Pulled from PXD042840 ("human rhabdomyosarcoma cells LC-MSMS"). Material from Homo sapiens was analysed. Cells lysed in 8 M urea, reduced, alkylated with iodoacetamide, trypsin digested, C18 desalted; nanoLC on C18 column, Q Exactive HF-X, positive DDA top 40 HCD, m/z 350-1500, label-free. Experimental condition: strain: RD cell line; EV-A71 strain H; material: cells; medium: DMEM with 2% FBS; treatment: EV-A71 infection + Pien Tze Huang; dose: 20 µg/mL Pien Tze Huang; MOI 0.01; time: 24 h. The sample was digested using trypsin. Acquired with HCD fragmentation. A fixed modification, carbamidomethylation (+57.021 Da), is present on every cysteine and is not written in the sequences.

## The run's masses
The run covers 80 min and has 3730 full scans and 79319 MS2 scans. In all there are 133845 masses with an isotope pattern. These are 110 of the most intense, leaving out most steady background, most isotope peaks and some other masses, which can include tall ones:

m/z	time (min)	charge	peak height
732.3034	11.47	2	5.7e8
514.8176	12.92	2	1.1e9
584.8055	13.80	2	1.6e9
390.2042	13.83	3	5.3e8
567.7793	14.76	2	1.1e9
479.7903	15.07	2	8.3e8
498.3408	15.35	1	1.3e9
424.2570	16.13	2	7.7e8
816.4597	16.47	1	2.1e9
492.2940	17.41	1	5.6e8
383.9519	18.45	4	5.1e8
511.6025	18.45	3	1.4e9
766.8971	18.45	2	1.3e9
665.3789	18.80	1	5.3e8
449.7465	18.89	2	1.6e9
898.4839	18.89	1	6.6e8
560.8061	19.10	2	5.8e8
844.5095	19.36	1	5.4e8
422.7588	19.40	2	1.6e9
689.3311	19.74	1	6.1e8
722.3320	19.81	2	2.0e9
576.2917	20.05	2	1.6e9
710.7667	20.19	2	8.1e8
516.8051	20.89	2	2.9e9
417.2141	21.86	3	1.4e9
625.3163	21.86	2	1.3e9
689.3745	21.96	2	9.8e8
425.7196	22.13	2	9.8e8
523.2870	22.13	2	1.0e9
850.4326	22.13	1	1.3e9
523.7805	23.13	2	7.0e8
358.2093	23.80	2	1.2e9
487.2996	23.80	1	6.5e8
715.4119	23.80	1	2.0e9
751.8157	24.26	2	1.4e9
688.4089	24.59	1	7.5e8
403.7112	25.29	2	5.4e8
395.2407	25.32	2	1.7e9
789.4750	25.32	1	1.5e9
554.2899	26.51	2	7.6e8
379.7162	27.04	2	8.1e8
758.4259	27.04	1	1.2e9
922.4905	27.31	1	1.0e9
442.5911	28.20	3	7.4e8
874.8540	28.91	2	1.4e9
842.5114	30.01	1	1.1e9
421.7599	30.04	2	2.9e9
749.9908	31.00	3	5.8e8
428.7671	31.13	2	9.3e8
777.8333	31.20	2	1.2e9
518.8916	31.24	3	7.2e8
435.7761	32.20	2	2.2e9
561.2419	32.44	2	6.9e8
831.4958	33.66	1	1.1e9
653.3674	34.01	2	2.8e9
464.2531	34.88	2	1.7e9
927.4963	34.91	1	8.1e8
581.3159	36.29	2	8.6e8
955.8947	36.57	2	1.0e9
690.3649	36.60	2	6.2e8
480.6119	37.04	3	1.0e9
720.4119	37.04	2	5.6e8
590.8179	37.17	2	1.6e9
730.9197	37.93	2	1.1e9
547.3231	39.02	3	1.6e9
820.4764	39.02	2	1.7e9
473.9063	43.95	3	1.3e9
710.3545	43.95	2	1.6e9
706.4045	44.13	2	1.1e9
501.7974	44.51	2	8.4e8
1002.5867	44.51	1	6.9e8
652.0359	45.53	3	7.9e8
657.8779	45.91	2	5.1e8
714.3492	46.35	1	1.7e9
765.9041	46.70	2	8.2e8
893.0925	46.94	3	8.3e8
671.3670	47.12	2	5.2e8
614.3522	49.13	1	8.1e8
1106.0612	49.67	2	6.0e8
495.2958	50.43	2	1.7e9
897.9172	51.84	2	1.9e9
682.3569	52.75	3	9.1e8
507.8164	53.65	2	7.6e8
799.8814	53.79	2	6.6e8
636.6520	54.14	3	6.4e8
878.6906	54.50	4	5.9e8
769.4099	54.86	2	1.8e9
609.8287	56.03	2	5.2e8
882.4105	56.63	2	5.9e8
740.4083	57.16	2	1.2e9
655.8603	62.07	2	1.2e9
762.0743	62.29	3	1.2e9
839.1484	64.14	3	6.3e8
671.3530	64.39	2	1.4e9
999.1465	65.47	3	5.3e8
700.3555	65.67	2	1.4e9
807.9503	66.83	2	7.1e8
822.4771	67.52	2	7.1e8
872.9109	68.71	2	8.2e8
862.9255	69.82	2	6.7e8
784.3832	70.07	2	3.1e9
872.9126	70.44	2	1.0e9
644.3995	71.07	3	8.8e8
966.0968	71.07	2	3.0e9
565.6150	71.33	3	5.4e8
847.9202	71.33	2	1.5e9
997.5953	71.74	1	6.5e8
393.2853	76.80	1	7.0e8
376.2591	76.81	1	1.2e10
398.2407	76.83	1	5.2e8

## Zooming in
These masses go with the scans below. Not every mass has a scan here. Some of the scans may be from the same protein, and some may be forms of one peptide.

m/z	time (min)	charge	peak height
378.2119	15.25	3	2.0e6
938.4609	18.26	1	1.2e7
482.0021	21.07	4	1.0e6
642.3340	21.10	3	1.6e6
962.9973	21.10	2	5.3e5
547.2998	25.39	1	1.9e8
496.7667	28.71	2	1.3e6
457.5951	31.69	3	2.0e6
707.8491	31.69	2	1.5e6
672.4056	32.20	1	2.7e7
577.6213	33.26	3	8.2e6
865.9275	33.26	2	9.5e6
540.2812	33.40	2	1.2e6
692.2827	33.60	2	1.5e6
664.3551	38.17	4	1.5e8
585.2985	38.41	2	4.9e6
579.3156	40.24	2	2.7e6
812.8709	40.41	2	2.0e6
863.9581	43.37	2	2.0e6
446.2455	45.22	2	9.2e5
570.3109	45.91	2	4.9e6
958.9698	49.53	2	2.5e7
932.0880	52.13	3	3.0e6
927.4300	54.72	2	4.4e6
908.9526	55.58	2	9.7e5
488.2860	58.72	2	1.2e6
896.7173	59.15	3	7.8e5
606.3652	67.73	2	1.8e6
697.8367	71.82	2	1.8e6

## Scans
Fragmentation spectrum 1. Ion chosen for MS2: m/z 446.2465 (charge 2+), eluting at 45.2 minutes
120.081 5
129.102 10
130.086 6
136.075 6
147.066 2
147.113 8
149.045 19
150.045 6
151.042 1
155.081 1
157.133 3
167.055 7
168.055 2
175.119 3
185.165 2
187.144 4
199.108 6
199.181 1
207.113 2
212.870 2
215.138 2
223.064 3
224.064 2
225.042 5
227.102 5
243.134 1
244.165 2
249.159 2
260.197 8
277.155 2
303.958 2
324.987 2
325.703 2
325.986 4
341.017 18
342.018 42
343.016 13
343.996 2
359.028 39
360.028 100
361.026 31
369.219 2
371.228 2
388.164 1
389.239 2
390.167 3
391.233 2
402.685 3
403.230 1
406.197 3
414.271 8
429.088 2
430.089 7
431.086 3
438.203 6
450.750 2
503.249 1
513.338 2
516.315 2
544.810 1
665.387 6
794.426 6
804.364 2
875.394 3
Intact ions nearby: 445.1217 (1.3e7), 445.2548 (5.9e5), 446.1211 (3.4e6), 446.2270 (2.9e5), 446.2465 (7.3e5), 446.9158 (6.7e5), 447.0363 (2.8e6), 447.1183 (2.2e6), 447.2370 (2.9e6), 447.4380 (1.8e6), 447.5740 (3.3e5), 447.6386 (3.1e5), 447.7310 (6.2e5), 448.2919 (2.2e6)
Leading candidate: PEYLELK (85%); else none of these (15%)
Protein: Erlin-1 (ERLIN1, O75477)
Fragment annotation:
129.102 → y1-H2O
147.113 → y1
260.197 → y2
199.108 → a2
130.086 → y1-NH3
136.075 → imm(Y)
665.387 → y5
794.426 → y6
227.102 → b2
390.167 → b3
371.228 → y3-H2O
389.239 → y3
503.249 → b4

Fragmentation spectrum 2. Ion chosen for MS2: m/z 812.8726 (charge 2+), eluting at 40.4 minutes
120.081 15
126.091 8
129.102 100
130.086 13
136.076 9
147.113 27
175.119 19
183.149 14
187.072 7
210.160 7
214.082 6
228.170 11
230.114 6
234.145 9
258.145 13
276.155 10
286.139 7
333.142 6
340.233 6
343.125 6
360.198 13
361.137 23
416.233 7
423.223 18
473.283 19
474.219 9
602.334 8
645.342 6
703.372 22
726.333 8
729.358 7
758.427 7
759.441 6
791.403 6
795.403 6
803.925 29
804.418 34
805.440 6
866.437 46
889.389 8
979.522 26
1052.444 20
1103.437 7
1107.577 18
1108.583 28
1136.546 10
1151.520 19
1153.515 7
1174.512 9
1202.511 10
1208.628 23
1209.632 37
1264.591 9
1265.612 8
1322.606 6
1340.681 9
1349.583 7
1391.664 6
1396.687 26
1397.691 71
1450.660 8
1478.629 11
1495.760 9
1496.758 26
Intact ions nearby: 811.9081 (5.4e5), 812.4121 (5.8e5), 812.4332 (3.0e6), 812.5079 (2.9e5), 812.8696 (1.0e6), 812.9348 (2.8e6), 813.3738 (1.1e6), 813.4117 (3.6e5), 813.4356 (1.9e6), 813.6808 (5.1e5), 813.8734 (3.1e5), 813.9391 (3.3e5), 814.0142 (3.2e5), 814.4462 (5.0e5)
Leading candidate: not identified

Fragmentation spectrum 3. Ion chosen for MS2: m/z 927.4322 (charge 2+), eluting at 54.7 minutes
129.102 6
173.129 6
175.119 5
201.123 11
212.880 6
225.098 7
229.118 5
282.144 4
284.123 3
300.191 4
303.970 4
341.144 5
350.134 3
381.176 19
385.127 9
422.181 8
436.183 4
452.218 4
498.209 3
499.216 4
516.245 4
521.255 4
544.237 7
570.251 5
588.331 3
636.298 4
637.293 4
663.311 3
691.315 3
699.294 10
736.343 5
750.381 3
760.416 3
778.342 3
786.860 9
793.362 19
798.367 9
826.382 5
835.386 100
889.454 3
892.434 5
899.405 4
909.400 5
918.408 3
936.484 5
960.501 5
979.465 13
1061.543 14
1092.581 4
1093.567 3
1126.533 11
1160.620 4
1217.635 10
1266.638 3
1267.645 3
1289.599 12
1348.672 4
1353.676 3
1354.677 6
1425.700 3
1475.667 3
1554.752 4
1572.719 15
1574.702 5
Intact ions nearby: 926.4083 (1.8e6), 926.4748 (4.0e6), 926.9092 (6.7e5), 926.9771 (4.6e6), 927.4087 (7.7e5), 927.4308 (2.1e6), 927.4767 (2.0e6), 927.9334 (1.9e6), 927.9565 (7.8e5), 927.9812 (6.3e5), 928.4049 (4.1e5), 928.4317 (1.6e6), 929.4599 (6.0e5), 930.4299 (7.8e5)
Leading candidate: (ac)-AAPPGEYFSVGSQVSCR (99%)
Protein: Protein LSM12 (LSM12, Q3MHD2)
Fragment annotation:
835.386 → y15 2+
793.362 → y7
381.176 → int(PPGE)
1572.719 → y14
979.465 → y9
1289.599 → y11
1126.533 → y10
786.860 → y14 2+
422.181 → y3
544.237 → int(PPGEY)
892.434 → y8
175.119 → y1
736.343 → y6
826.382 → y15-H2O 2+
636.298 → y11-H2O 2+
282.144 → b3
521.255 → y4
691.315 → int(PPGEYF)
1475.667 → y13
350.134 → int(GEY)
284.123 → int(PGE)
778.342 → y14-NH3 2+

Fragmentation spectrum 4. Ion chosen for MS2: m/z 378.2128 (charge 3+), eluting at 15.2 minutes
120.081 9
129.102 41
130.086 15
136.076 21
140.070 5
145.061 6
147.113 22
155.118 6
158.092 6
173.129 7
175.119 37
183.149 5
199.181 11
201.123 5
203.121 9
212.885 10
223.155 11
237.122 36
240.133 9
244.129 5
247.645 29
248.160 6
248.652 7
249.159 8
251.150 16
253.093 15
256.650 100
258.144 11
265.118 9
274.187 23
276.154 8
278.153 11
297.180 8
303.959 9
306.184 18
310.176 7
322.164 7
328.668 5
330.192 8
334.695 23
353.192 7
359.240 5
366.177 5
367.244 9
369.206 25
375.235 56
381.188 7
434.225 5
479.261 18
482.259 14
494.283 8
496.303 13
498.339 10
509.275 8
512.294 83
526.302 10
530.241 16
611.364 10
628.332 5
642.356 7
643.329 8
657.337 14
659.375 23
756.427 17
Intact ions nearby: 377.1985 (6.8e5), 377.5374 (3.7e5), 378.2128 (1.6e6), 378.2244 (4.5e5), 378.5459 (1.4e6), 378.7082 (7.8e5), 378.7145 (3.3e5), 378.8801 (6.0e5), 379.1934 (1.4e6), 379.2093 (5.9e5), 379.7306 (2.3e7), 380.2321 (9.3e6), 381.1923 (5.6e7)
Leading candidate: none found

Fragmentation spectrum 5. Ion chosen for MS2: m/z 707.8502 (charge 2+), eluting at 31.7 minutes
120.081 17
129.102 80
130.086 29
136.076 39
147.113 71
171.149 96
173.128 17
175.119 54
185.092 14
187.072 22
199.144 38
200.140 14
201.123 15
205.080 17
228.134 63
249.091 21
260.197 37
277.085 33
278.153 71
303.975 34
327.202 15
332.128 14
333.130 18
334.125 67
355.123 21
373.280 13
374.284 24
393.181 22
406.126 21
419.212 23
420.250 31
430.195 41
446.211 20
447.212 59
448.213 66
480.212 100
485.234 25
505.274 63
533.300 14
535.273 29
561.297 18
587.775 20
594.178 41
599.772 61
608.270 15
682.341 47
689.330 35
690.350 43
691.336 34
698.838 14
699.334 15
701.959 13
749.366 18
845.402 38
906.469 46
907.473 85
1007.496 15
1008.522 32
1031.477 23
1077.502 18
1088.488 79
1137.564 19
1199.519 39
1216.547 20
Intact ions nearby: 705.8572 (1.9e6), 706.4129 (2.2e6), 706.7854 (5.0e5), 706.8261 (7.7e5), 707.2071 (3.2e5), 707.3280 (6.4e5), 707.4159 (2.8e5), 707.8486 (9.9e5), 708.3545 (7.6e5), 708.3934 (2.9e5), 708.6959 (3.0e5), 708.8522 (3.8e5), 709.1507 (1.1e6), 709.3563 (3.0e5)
Leading candidate: no peptide assigned

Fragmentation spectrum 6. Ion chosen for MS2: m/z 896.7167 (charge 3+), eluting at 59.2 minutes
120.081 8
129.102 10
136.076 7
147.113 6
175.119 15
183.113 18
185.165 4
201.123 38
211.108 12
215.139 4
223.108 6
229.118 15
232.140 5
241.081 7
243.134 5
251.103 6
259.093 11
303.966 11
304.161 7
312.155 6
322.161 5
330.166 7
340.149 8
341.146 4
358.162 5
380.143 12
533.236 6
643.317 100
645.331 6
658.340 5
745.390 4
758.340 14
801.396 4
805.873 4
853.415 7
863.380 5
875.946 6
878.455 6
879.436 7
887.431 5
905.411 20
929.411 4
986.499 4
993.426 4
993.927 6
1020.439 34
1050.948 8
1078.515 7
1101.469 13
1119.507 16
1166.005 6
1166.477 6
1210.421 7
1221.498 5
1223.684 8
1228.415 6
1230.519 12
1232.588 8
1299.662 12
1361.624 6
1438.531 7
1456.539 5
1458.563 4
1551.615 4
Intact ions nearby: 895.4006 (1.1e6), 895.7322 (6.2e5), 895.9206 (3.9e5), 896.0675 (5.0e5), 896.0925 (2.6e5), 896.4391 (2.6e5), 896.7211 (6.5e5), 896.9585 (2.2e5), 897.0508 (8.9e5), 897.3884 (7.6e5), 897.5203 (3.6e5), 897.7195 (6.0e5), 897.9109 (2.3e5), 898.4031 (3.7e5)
Leading candidate: EVEETDEMDQVELVDFDPNQER plus a sodium ion in place of a proton (+21.982 Da), site not determined (90%)
Protein: DnaJ homolog subfamily A member 1 (DNAJA1, P31689)
Fragment annotation:
643.317 → y5
201.123 → a2
1020.439 → y8
905.411 → y7
1119.507 → y9
229.118 → b2
175.119 → y1
758.340 → y6
1101.469 → y18 2+
211.108 → b2-H2O
1230.519 → y20 2+
259.093 → int(EE)
1232.588 → y10
1050.948 → y17 2+
120.081 → imm(F)
340.149 → b3-H2O
1438.531 → b12-H2O
1210.421 → b10-H2O
330.166 → a3
304.161 → y2
241.081 → int(EE-H2O)
1228.415 → b10
993.927 → y16 2+ 13C
1361.624 → y11
322.161 → y5 2+
358.162 → b3
1456.539 → b12
1221.498 → y20-H2O 2+
243.134 → int(EL)
863.380 → y14 2+
993.426 → y16 2+
1551.615 → b13-H2O
215.139 → int(EL-CO)

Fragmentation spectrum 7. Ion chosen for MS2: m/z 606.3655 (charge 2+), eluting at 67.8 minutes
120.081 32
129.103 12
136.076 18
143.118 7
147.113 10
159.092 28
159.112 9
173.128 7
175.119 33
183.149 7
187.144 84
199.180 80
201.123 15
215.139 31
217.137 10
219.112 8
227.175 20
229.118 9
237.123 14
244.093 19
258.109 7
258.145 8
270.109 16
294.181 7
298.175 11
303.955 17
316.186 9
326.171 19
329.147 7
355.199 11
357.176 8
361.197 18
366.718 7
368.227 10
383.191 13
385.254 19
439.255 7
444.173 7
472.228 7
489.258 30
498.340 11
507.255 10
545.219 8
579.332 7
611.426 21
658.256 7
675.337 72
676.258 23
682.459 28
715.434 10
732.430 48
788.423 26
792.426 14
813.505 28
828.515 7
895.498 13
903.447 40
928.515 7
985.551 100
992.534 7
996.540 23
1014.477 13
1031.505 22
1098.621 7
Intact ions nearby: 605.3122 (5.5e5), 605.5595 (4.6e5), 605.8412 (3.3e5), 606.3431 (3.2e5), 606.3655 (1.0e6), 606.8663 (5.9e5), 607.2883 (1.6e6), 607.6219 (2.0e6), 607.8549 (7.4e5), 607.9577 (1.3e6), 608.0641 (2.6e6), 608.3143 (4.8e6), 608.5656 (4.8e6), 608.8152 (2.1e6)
Leading candidate: LIGN(deam)MALLPIR (99%)
Protein: Actin-related protein 2/3 complex subunit 3 (ARPC3, O15145)
Fragment annotation:
985.551 → y9
199.180 → a2
175.119 → y1
682.459 → y6
813.505 → y7
611.426 → y5
227.175 → b2
385.254 → y3
498.340 → y4
368.227 → y3-NH3
1098.621 → y10
928.515 → y8

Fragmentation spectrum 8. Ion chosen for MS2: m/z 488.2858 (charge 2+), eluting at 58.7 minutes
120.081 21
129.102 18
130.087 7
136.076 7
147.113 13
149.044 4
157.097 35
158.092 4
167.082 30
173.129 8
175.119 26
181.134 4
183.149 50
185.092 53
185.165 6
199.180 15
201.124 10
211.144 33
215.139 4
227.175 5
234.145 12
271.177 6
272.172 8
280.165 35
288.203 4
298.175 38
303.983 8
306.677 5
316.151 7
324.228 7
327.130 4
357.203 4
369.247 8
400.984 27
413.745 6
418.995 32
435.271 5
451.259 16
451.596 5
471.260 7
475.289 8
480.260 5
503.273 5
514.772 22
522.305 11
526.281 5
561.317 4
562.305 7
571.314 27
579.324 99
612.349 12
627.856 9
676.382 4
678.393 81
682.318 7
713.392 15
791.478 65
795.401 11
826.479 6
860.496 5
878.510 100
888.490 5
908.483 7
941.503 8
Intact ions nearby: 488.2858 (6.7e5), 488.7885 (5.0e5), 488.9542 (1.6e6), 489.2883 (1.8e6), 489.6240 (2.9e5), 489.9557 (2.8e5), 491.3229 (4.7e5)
Leading candidate: PSLVGSFIR (99%)
Protein: Glutathione S-transferase omega-1 (GSTO1, P78417)
Fragment annotation:
878.510 → y8
579.324 → y5
678.393 → y6
791.478 → y7
185.092 → b2
298.175 → b3
157.097 → a2
280.165 → b3-H2O
167.082 → b2-H2O
175.119 → y1
120.081 → imm(F)
522.305 → y4
201.124 → int(SL)
173.129 → int(SL-CO)
271.177 → y2-NH3
860.496 → y8-H2O
435.271 → y3
288.203 → y2
158.092 → y1-NH3
561.317 → y5-H2O

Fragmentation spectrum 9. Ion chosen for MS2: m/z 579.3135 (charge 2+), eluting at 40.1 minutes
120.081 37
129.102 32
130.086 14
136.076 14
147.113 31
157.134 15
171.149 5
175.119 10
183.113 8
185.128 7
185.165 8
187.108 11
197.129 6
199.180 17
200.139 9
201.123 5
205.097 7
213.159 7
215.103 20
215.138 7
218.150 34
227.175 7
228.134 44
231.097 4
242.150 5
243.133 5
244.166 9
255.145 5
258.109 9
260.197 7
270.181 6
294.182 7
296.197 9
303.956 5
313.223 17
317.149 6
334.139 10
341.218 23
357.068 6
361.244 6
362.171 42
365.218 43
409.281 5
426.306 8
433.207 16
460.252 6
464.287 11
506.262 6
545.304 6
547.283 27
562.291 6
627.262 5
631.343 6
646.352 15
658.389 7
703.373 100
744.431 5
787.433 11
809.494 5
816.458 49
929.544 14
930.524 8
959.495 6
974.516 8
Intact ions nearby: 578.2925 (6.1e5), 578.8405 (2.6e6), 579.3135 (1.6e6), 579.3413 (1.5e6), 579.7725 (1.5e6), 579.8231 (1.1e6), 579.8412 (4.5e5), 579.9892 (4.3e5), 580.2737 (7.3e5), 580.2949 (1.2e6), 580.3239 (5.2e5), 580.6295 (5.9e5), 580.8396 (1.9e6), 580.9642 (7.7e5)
Leading candidate: AGEIELELQR (75%); else none of these (25%)
Protein: Alanine aminotransferase 2 (GPT2, Q8TD30), if the peptide is right
Fragment annotation:
787.433 → y6
175.119 → y1
258.109 → b3
658.389 → y5
545.304 → y4

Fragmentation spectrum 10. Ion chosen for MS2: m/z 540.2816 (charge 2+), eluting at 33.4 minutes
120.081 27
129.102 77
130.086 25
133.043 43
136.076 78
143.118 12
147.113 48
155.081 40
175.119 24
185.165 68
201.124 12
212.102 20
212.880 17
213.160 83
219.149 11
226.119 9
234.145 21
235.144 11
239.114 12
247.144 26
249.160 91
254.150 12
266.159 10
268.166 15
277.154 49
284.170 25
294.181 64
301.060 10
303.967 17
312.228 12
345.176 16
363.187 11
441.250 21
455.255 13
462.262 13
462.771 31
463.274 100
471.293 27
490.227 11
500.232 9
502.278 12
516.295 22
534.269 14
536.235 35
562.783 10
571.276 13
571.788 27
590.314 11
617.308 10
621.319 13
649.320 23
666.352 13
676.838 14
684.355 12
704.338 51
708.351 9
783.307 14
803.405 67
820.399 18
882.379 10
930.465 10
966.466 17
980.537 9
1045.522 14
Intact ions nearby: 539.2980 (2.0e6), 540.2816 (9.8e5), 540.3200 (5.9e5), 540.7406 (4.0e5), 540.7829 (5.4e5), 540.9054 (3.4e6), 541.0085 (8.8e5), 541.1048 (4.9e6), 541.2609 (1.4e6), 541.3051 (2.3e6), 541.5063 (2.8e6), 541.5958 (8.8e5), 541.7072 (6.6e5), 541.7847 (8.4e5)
Leading candidate: LYVSDAFHK (99%)
Protein: Antithrombin-III (SERPINC1, P41361, Bos taurus), a common contaminant
Fragment annotation:
249.160 → a2
136.076 → imm(Y)
129.102 → y1-H2O
803.405 → y7
704.338 → y6
277.154 → b2
147.113 → y1
120.081 → imm(F)
284.170 → y2
130.086 → y1-NH3
649.320 → b6
966.466 → y8
502.278 → y4
266.159 → y2-H2O
617.308 → y5

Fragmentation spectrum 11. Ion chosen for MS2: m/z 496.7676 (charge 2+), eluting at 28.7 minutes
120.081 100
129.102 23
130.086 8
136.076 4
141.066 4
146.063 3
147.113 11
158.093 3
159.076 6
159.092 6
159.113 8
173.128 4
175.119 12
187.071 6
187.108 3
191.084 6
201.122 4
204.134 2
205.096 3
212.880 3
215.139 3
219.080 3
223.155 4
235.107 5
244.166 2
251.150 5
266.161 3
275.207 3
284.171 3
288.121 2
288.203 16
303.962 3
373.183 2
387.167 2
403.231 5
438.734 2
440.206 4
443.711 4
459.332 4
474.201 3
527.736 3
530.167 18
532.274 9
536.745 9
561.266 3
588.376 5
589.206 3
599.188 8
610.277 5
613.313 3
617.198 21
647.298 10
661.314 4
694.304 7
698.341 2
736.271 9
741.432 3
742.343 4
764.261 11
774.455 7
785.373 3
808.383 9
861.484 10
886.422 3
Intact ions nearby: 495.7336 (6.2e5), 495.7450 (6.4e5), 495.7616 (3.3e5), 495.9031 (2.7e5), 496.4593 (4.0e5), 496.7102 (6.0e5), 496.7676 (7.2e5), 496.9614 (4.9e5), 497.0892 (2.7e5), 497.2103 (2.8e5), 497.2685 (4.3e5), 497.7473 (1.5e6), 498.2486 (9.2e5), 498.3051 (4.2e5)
Leading candidate: MSWEALKK (90%)
Protein: Pre-mRNA-splicing factor CWC22 homolog (CWC22, Q9HCG8)
Fragment annotation:
129.102 → y1-H2O
147.113 → y1
861.484 → y7
130.086 → y1-NH3
774.455 → y6
159.092 → imm(W)
191.084 → a2
588.376 → y5
459.332 → y4
275.207 → y2
219.080 → b2

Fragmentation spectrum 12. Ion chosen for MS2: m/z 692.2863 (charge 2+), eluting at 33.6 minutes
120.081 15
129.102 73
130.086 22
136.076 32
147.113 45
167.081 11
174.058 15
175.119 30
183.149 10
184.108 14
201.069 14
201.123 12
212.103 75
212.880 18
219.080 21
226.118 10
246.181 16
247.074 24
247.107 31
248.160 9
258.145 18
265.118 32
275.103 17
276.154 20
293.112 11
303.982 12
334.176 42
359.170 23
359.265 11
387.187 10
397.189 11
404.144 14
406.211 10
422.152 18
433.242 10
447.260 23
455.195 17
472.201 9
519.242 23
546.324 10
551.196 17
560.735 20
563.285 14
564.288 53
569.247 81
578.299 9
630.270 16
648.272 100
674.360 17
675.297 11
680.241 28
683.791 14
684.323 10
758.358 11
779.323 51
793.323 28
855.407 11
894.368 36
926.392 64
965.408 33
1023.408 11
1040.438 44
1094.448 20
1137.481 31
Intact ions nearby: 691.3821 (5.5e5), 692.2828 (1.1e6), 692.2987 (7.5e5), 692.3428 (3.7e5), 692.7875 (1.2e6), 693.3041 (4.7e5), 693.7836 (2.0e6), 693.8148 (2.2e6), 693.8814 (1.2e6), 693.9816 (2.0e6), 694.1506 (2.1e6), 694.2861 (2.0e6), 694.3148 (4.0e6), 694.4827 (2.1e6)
Leading candidate: MDPNFMENEEK (99%)
Protein: Pre-mRNA-splicing factor CWC22 homolog (CWC22, Q9HCG8)
Fragment annotation:
569.247 → y9 2+
212.103 → int(PN)
129.102 → y1-H2O
926.392 → y7
779.323 → y6
147.113 → y1
1040.438 → y8
1137.481 → y9
247.074 → b2
519.242 → y4
359.170 → int(PNF)
130.086 → y1-NH3
219.080 → a2
276.154 → y2
560.735 → y9-NH3 2+
258.145 → y2-H2O
630.270 → y5-H2O
120.081 → imm(F)
184.108 → int(PN-CO)
1023.408 → y8-NH3
387.187 → y3-H2O

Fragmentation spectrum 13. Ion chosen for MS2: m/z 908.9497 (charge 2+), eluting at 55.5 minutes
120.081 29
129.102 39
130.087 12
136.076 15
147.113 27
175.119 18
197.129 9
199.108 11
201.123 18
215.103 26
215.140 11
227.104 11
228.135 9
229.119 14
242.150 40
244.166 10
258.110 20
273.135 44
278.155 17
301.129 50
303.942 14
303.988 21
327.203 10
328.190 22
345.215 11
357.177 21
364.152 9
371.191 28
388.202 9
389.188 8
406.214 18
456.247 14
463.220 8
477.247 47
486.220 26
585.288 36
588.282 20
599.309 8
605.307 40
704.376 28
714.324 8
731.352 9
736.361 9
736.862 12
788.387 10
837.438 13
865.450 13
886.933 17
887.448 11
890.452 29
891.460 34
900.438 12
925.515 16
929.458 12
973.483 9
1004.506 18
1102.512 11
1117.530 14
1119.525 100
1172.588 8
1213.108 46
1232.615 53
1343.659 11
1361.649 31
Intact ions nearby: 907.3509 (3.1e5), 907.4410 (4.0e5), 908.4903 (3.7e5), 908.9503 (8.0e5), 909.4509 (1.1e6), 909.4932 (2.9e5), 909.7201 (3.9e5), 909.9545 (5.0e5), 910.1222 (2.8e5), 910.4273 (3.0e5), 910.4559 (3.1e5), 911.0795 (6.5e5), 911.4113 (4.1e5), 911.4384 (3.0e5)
Leading candidate: VDLQEIN(deam)NWVQAQMK (95%); else VDLQEINN(deam)WVQAQMK (5%)
The peaks do not settle the modification site.
Protein: Pigment epithelium-derived factor (SERPINF1, Q95121, Bos taurus), a common contaminant
Fragment annotation (best match):
1119.525 → y9
1232.615 → y10
301.129 → int(NW)
477.247 → y4
273.135 → int(NW-CO)
242.150 → int(LQ)
605.307 → y5
129.102 → y1-H2O
585.288 → b5
1361.649 → y11
890.452 → y7
704.376 → y6
371.191 → int(LQE)
147.113 → y1
486.220 → int(DLQE)
215.103 → b2
328.190 → b3
357.177 → int(DLQ)
588.282 → y5-NH3
258.110 → int(QE)
1004.506 → y8
201.123 → int(DL-CO)
406.214 → y3
278.155 → y2
229.119 → int(DL)
456.247 → b4
900.438 → prec-NH3 2+
736.862 → y12-H2O 2+ 13C
130.087 → y1-NH3
1102.512 → y9-NH3
1343.659 → y11-H2O
736.361 → y12-H2O 2+
228.135 → int(VQ)
388.202 → y3-H2O
389.188 → y3-NH3

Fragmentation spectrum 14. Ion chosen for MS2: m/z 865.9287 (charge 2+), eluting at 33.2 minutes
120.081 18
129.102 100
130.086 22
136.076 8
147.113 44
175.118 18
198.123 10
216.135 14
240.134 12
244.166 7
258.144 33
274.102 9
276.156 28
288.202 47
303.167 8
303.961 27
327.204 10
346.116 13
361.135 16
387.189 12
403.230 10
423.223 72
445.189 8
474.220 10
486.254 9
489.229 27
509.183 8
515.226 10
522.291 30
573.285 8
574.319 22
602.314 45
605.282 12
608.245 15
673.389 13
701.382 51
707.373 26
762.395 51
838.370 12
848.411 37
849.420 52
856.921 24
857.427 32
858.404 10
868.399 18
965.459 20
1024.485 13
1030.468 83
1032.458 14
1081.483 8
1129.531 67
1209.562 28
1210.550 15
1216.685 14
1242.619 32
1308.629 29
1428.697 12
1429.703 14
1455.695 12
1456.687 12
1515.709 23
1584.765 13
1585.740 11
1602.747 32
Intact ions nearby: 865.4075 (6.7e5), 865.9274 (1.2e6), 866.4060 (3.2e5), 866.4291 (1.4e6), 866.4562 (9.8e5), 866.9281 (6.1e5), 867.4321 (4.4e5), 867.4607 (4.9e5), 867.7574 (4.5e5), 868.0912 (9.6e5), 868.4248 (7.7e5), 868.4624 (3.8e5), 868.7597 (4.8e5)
Leading candidate: KSSGEIVYCGQVFEK (99%)
Protein: Large ribosomal subunit protein eL20 (RPL18A, Q02543)
Fragment annotation:
129.102 → y1-H2O
1030.468 → y8
423.223 → y3
1129.531 → y9
701.382 → b7
602.314 → b6
147.113 → y1
258.144 → y2-H2O
857.427 → prec-H2O 2+ 13C
1242.619 → y10
1602.747 → y14
522.291 → y4
1308.629 → b12
276.156 → y2
1209.562 → b11
489.229 → b5
707.373 → y6
856.921 → prec-H2O 2+
1515.709 → y13
574.319 → a6
130.086 → y1-NH3
120.081 → imm(F)
361.135 → int(SSGE)
216.135 → b2
1429.703 → y12 13C
346.116 → int(CGQ)
1024.485 → b9
673.389 → a7
387.189 → int(SGEI)
1456.687 → b13 13C
605.282 → b11 2+
1455.695 → b13
1428.697 → y12
1585.740 → y14-NH3
198.123 → b2-H2O
274.102 → int(SGE)
303.167 → b3
136.076 → imm(Y)
445.189 → int(CGQV)
509.183 → int(YCGQ)

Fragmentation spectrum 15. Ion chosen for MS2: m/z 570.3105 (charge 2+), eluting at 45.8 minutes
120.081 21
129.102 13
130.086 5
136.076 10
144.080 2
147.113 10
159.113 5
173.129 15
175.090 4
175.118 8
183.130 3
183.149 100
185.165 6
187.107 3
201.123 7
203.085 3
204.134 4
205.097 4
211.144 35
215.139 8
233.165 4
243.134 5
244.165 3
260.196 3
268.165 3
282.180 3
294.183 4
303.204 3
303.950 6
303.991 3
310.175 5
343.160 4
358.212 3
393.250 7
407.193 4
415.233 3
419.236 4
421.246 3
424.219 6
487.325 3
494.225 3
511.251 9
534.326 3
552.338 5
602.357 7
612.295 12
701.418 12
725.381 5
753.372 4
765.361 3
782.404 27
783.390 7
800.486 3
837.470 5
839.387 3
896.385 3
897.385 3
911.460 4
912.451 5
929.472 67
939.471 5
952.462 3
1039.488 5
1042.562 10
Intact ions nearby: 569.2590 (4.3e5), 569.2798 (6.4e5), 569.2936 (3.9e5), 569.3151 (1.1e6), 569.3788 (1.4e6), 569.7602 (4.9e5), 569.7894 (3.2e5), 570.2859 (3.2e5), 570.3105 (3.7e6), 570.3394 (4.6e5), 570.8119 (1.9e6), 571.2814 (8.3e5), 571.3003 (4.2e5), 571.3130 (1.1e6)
Leading candidate: PIFGLTSNYK (99%)
Protein: Protein IWS1 homolog (IWS1, Q96ST2)
Fragment annotation:
183.149 → a2
929.472 → y8
211.144 → b2
782.404 → y7
120.081 → imm(F)
129.102 → y1-H2O
612.295 → y5
1042.562 → y9
136.076 → imm(Y)
147.113 → y1
511.251 → y4
215.139 → int(LT)
424.219 → y3
130.086 → y1-NH3
912.451 → y8-NH3
725.381 → y6
310.175 → y2
205.097 → int(FG)
911.460 → y8-H2O
407.193 → y3-NH3
358.212 → b3
494.225 → y4-NH3
415.233 → b4

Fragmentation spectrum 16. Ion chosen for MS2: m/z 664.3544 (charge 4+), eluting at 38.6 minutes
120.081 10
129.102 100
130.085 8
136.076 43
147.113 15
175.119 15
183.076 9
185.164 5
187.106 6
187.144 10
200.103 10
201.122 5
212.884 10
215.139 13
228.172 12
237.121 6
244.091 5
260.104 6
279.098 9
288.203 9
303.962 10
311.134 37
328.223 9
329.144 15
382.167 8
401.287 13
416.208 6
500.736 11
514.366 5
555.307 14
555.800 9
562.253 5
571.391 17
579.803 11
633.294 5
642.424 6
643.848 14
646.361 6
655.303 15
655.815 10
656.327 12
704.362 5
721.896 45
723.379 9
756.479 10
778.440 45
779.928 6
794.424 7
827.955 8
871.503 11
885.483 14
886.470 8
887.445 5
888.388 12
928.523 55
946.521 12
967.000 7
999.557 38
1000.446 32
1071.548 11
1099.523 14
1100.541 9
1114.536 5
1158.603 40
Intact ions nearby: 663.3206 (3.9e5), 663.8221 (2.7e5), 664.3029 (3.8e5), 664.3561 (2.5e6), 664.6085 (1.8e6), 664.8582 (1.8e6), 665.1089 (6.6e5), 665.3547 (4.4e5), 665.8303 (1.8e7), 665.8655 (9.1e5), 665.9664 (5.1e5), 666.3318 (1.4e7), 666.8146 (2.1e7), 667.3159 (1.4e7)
Leading candidate: VKETTYYDVLGVKPN(deam)ATQEELKK (90%)
Protein: DnaJ homolog subfamily A member 1 (DNAJA1, P31689)
Fragment annotation:
129.102 → y1-H2O
928.523 → y8-H2O
721.896 → y13 2+
778.440 → y14 2+
136.076 → imm(Y)
1158.603 → y10
1000.446 → b8
147.113 → y1
1099.523 → b9
885.483 → y16 2+
643.848 → y11 2+
946.521 → y8
228.172 → b2
579.803 → y10 2+
500.736 → b8 2+
279.098 → int(YD)
130.085 → y1-NH3
704.362 → b6-H2O

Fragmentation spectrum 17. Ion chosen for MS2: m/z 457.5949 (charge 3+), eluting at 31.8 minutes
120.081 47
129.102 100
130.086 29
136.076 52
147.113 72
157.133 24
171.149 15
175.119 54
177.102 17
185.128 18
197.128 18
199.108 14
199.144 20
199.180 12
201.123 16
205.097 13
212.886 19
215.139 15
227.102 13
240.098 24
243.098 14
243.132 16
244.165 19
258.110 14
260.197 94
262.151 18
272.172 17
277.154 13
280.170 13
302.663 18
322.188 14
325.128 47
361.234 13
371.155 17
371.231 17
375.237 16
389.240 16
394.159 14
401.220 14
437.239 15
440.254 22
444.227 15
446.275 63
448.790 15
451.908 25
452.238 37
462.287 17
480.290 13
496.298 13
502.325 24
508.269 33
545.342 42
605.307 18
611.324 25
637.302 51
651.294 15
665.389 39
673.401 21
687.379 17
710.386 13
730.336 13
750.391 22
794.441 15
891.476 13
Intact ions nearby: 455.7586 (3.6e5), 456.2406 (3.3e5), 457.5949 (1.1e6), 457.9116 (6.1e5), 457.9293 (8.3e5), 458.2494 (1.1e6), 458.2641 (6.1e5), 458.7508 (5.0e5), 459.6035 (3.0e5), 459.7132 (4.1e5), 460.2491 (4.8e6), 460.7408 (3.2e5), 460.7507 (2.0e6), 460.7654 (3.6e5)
Compared with scan 1, the neutral mass is about 479.28 Da heavier. Recurring here: scan 1's y1, y2, y3, y5 and y6.
Leading candidate: HKLTPEYLELK (99%)
Protein: Erlin-1 (ERLIN1, O75477)
Fragment annotation:
129.102 → y1-H2O
260.197 → y2
147.113 → y1
136.076 → imm(Y)
665.389 → y5
130.086 → y1-NH3
502.325 → y4
462.287 → b4-H2O
371.231 → y3-H2O
389.240 → y3
794.441 → y6
437.239 → y7-H2O 2+
361.234 → b3-H2O
280.170 → b5-H2O 2+
891.476 → y7
480.290 → b4

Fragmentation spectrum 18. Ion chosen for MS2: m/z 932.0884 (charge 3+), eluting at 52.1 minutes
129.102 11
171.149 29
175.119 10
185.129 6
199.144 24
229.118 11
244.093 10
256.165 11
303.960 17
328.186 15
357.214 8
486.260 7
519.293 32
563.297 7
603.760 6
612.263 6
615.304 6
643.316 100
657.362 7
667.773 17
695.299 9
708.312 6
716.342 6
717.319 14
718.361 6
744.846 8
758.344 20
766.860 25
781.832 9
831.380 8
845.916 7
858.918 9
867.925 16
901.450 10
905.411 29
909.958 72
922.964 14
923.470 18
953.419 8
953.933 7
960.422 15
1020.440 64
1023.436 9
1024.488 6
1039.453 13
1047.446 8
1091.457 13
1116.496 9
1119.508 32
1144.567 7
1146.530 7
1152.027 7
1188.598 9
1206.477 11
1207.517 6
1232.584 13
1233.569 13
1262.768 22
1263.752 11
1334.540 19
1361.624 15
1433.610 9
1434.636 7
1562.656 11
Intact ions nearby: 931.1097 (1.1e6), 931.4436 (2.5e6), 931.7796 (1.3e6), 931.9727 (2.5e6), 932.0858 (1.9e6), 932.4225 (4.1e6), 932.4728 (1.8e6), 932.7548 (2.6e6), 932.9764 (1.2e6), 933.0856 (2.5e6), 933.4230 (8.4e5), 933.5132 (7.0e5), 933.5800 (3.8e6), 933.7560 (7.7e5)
Relative to scan 6, this peptide measures about 106.12 Da heavier. The peaks in common include scan 6's y1, y5, y6, y7, y8, y9, y10 and y11. Moved by the same mass: that scan's b10 to 1334.540 (b11 here), b12 to 1562.656 (b13 here).
Leading candidate: KEVEETDEMDQVELVDFDPNQER (99%)
Protein: DnaJ homolog subfamily A member 1 (DNAJA1, P31689)
Fragment annotation:
643.316 → y5
1020.440 → y8
1119.508 → y9
905.411 → y7
758.344 → y6
1334.540 → b11
667.773 → b11 2+
1361.624 → y11
960.422 → b8
328.186 → int(LVD)
717.319 → b12 2+
1091.457 → b9
1232.584 → y10
1206.477 → b10
229.118 → int(EV)
1562.656 → b13
244.093 → int(DQ)
175.119 → y1
1116.496 → b19-NH3 2+
781.832 → b13 2+
1433.610 → b12
831.380 → b7
357.214 → b3
486.260 → b4
615.304 → b5
708.312 → b12-H2O 2+
716.342 → b6

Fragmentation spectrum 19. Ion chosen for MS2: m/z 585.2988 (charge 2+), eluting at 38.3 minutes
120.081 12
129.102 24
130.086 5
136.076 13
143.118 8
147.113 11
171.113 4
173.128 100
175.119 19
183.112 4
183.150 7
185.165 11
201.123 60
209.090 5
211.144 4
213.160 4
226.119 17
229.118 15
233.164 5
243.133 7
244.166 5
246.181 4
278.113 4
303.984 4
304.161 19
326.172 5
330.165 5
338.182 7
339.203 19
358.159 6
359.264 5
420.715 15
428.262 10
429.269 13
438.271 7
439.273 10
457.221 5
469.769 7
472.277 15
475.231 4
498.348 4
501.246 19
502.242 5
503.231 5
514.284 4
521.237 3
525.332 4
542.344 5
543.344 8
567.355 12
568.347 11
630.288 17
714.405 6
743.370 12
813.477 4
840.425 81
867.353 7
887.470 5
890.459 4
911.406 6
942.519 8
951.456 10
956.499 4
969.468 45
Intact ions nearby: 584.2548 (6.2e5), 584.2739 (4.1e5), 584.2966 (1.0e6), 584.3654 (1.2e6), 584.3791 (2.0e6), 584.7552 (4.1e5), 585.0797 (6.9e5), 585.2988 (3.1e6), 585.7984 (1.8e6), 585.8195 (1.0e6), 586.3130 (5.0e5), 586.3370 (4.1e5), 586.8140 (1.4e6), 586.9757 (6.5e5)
Leading candidate: TVEPLEYYR (99%)
Protein: Exosome complex component RRP43 (EXOSC8, Q96B26)
Fragment annotation:
173.128 → a2
840.425 → y6
201.123 → b2
969.468 → y7
175.119 → y1
501.246 → y3
630.288 → y4
420.715 → y6 2+
136.076 → imm(Y)
743.370 → y5
951.456 → y7-H2O
338.182 → y2
183.150 → int(PL-CO)
243.133 → int(LE)
330.165 → b3
326.172 → int(VEP)
211.144 → int(PL)
183.112 → b2-H2O
Likely interfering peptide: VEEVELPVEK/2 at m/z 585.82, with y1 147.113, b2 229.118, b3 358.159, y4 472.277, y6 714.405, y8 942.519

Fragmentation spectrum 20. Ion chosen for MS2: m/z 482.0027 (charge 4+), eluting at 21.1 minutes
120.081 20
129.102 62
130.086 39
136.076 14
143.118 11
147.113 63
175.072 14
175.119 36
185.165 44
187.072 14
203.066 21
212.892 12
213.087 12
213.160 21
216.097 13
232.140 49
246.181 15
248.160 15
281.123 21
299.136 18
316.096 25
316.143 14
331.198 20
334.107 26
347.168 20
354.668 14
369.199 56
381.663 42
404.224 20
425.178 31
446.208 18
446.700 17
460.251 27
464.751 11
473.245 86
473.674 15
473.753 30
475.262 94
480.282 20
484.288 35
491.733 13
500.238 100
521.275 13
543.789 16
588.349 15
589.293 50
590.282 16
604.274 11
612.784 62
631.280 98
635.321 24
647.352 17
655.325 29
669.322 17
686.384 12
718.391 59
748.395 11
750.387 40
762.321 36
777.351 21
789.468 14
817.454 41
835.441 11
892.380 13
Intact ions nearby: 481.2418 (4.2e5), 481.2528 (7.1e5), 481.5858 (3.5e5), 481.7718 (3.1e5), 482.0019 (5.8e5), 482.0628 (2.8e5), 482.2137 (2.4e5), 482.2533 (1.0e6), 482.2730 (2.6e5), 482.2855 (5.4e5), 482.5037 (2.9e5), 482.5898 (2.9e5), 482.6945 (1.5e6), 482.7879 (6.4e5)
Leading candidate: KMEGHYVHAGNIIATQR (90%)
Protein: Large ribosomal subunit protein bL27m (MRPL27, Q9P0M9)
Fragment annotation:
475.262 → y4
612.784 → b11 2+
175.119 → y1
404.224 → y3
446.208 → b4
669.322 → b12 2+
588.349 → y5
136.076 → imm(Y)
491.733 → b8 2+
604.274 → b11-NH3 2+

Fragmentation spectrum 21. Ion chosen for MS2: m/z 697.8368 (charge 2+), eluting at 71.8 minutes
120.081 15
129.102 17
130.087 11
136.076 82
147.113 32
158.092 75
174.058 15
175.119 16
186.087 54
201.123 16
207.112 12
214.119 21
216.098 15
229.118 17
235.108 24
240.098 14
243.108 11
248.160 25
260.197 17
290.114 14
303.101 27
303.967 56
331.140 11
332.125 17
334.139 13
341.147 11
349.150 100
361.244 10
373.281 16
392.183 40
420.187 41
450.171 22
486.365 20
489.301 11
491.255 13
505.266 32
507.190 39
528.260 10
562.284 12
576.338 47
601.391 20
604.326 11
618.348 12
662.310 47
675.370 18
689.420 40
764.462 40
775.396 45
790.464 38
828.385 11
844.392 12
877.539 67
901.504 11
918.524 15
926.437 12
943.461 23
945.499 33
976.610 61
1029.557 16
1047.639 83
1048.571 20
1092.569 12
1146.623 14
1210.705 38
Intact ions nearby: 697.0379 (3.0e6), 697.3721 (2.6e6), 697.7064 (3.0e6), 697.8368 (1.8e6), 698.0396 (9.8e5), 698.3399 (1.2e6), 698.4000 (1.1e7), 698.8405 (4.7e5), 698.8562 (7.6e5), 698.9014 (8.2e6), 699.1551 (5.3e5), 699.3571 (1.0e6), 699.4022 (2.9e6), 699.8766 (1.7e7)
Leading candidate: (ac)-MEFGLLSEAEAR (99%)
Protein: Pituitary homeobox 3 (PITX3, O75364)
Fragment annotation:
158.092 → y1-NH3
662.310 → y6
775.396 → y7
507.190 → b4
945.499 → y9
303.101 → b2
450.171 → b3
175.119 → y1
174.058 → b1
120.081 → imm(F)
1092.569 → y10
Likely interfering peptide: VNQWTTNVVEQTLSQLTK/3 at m/z 697.04, with y1 147.113, b2 214.119, y2 248.160, y3 361.244, y4 489.301, b4 528.260, y5 576.338, y6 689.420, y7 790.464, b7 844.392, y8 918.524, b8 943.461

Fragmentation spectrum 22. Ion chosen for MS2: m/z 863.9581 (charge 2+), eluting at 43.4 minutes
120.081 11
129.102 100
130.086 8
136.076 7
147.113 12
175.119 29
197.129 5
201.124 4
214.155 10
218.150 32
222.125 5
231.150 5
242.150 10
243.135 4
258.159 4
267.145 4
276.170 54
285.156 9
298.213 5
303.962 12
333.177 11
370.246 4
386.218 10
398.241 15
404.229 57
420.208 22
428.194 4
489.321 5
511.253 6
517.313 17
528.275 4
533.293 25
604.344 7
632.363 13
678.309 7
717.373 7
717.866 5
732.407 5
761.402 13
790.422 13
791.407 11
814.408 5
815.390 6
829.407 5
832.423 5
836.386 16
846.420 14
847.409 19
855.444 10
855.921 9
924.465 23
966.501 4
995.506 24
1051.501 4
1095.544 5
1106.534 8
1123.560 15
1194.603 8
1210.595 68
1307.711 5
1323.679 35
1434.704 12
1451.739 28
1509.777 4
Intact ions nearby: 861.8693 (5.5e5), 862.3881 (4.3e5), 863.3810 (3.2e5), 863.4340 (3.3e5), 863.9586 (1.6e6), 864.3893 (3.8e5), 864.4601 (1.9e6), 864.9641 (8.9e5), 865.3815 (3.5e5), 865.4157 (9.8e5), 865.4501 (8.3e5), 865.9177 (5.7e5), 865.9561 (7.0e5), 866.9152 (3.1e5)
Leading candidate: FKQISQAYEVLSDAK (99%)
Protein: DnaJ homolog subfamily A member 1 (DNAJA1, P31689)
Fragment annotation:
129.102 → y1-H2O
1210.595 → y11
404.229 → b3
276.170 → b2
1323.679 → y12
218.150 → y2
1451.739 → y13
533.293 → y5
995.506 → y9
924.465 → y8
420.208 → y4
517.313 → b4
1123.560 → y10
632.363 → y6
790.422 → y14 2+
761.402 → y7
147.113 → y1
1434.704 → y13-NH3
333.177 → y3
120.081 → imm(F)
855.444 → prec-NH3 2+
242.150 → int(QI)
386.218 → b3-H2O
214.155 → int(QI-CO)
1106.534 → y10-NH3
130.086 → y1-NH3
1194.603 → b10
717.373 → y13-H2O 2+
136.076 → imm(Y)
604.344 → b5
489.321 → a4
1307.711 → b11
732.407 → b6
1095.544 → b9
717.866 → y13-NH3 2+
201.124 → y2-NH3
258.159 → b2-H2O
370.246 → int(KQI)
966.501 → b8

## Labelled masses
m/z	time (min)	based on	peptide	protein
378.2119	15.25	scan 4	not assigned	-
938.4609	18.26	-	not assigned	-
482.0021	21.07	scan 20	KMEGHYVHAGNIIATQR	MRPL27
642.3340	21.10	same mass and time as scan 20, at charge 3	KMEGHYVHAGNIIATQR	MRPL27
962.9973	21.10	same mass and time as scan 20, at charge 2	KMEGHYVHAGNIIATQR	MRPL27
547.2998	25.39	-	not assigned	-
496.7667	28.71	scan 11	MSWEALKK	CWC22
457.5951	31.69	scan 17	HKLTPEYLELK	ERLIN1
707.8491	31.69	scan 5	not assigned	-
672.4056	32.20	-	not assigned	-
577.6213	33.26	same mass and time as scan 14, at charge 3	KSSGEIVYCGQVFEK	RPL18A
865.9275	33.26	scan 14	KSSGEIVYCGQVFEK	RPL18A
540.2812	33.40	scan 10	LYVSDAFHK	SERPINC1 of Bos taurus, a contaminant
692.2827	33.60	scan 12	MDPNFMENEEK	CWC22
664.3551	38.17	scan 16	VKETTYYDVLGVKPN(deam)ATQEELKK	DNAJA1
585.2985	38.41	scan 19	TVEPLEYYR	EXOSC8
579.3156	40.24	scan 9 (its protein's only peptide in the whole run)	AGEIELELQR (uncertain)	GPT2, if the peptide is right (rests on one peptide)
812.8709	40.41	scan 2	not assigned	-
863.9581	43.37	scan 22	FKQISQAYEVLSDAK	DNAJA1
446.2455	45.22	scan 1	PEYLELK	ERLIN1
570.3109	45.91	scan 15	PIFGLTSNYK	IWS1
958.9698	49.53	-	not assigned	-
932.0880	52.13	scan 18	KEVEETDEMDQVELVDFDPNQER	DNAJA1
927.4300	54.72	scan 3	(ac)-AAPPGEYFSVGSQVSCR	LSM12
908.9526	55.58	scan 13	VDLQEIN(deam)NWVQAQMK (site uncertain)	SERPINF1 of Bos taurus, a contaminant
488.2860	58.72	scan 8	PSLVGSFIR	GSTO1
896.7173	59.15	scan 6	EVEETDEMDQVELVDFDPNQER with a sodium ion in place of a proton (+21.982 Da) (unlocalised)	DNAJA1
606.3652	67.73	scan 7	LIGN(deam)MALLPIR	ARPC3
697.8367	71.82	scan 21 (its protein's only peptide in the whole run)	(ac)-MEFGLLSEAEAR	PITX3 (rests on one peptide)

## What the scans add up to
- Scans 1 and 17: 2 peptides of Erlin-1 (ERLIN1, O75477). These scans cover residues 276-286 of its 348 residues.
- Scans 6, 16, 18 and 22: 4 peptides of DnaJ homolog subfamily A member 1 (DNAJA1, P31689). These scans cover residues 2-24, 45-59 and 350-372 of its 397 residues.
- Scans 11 and 12: 2 peptides of Pre-mRNA-splicing factor CWC22 homolog (CWC22, Q9HCG8). These scans cover residues 157-164 and 387-397 of its 908 residues.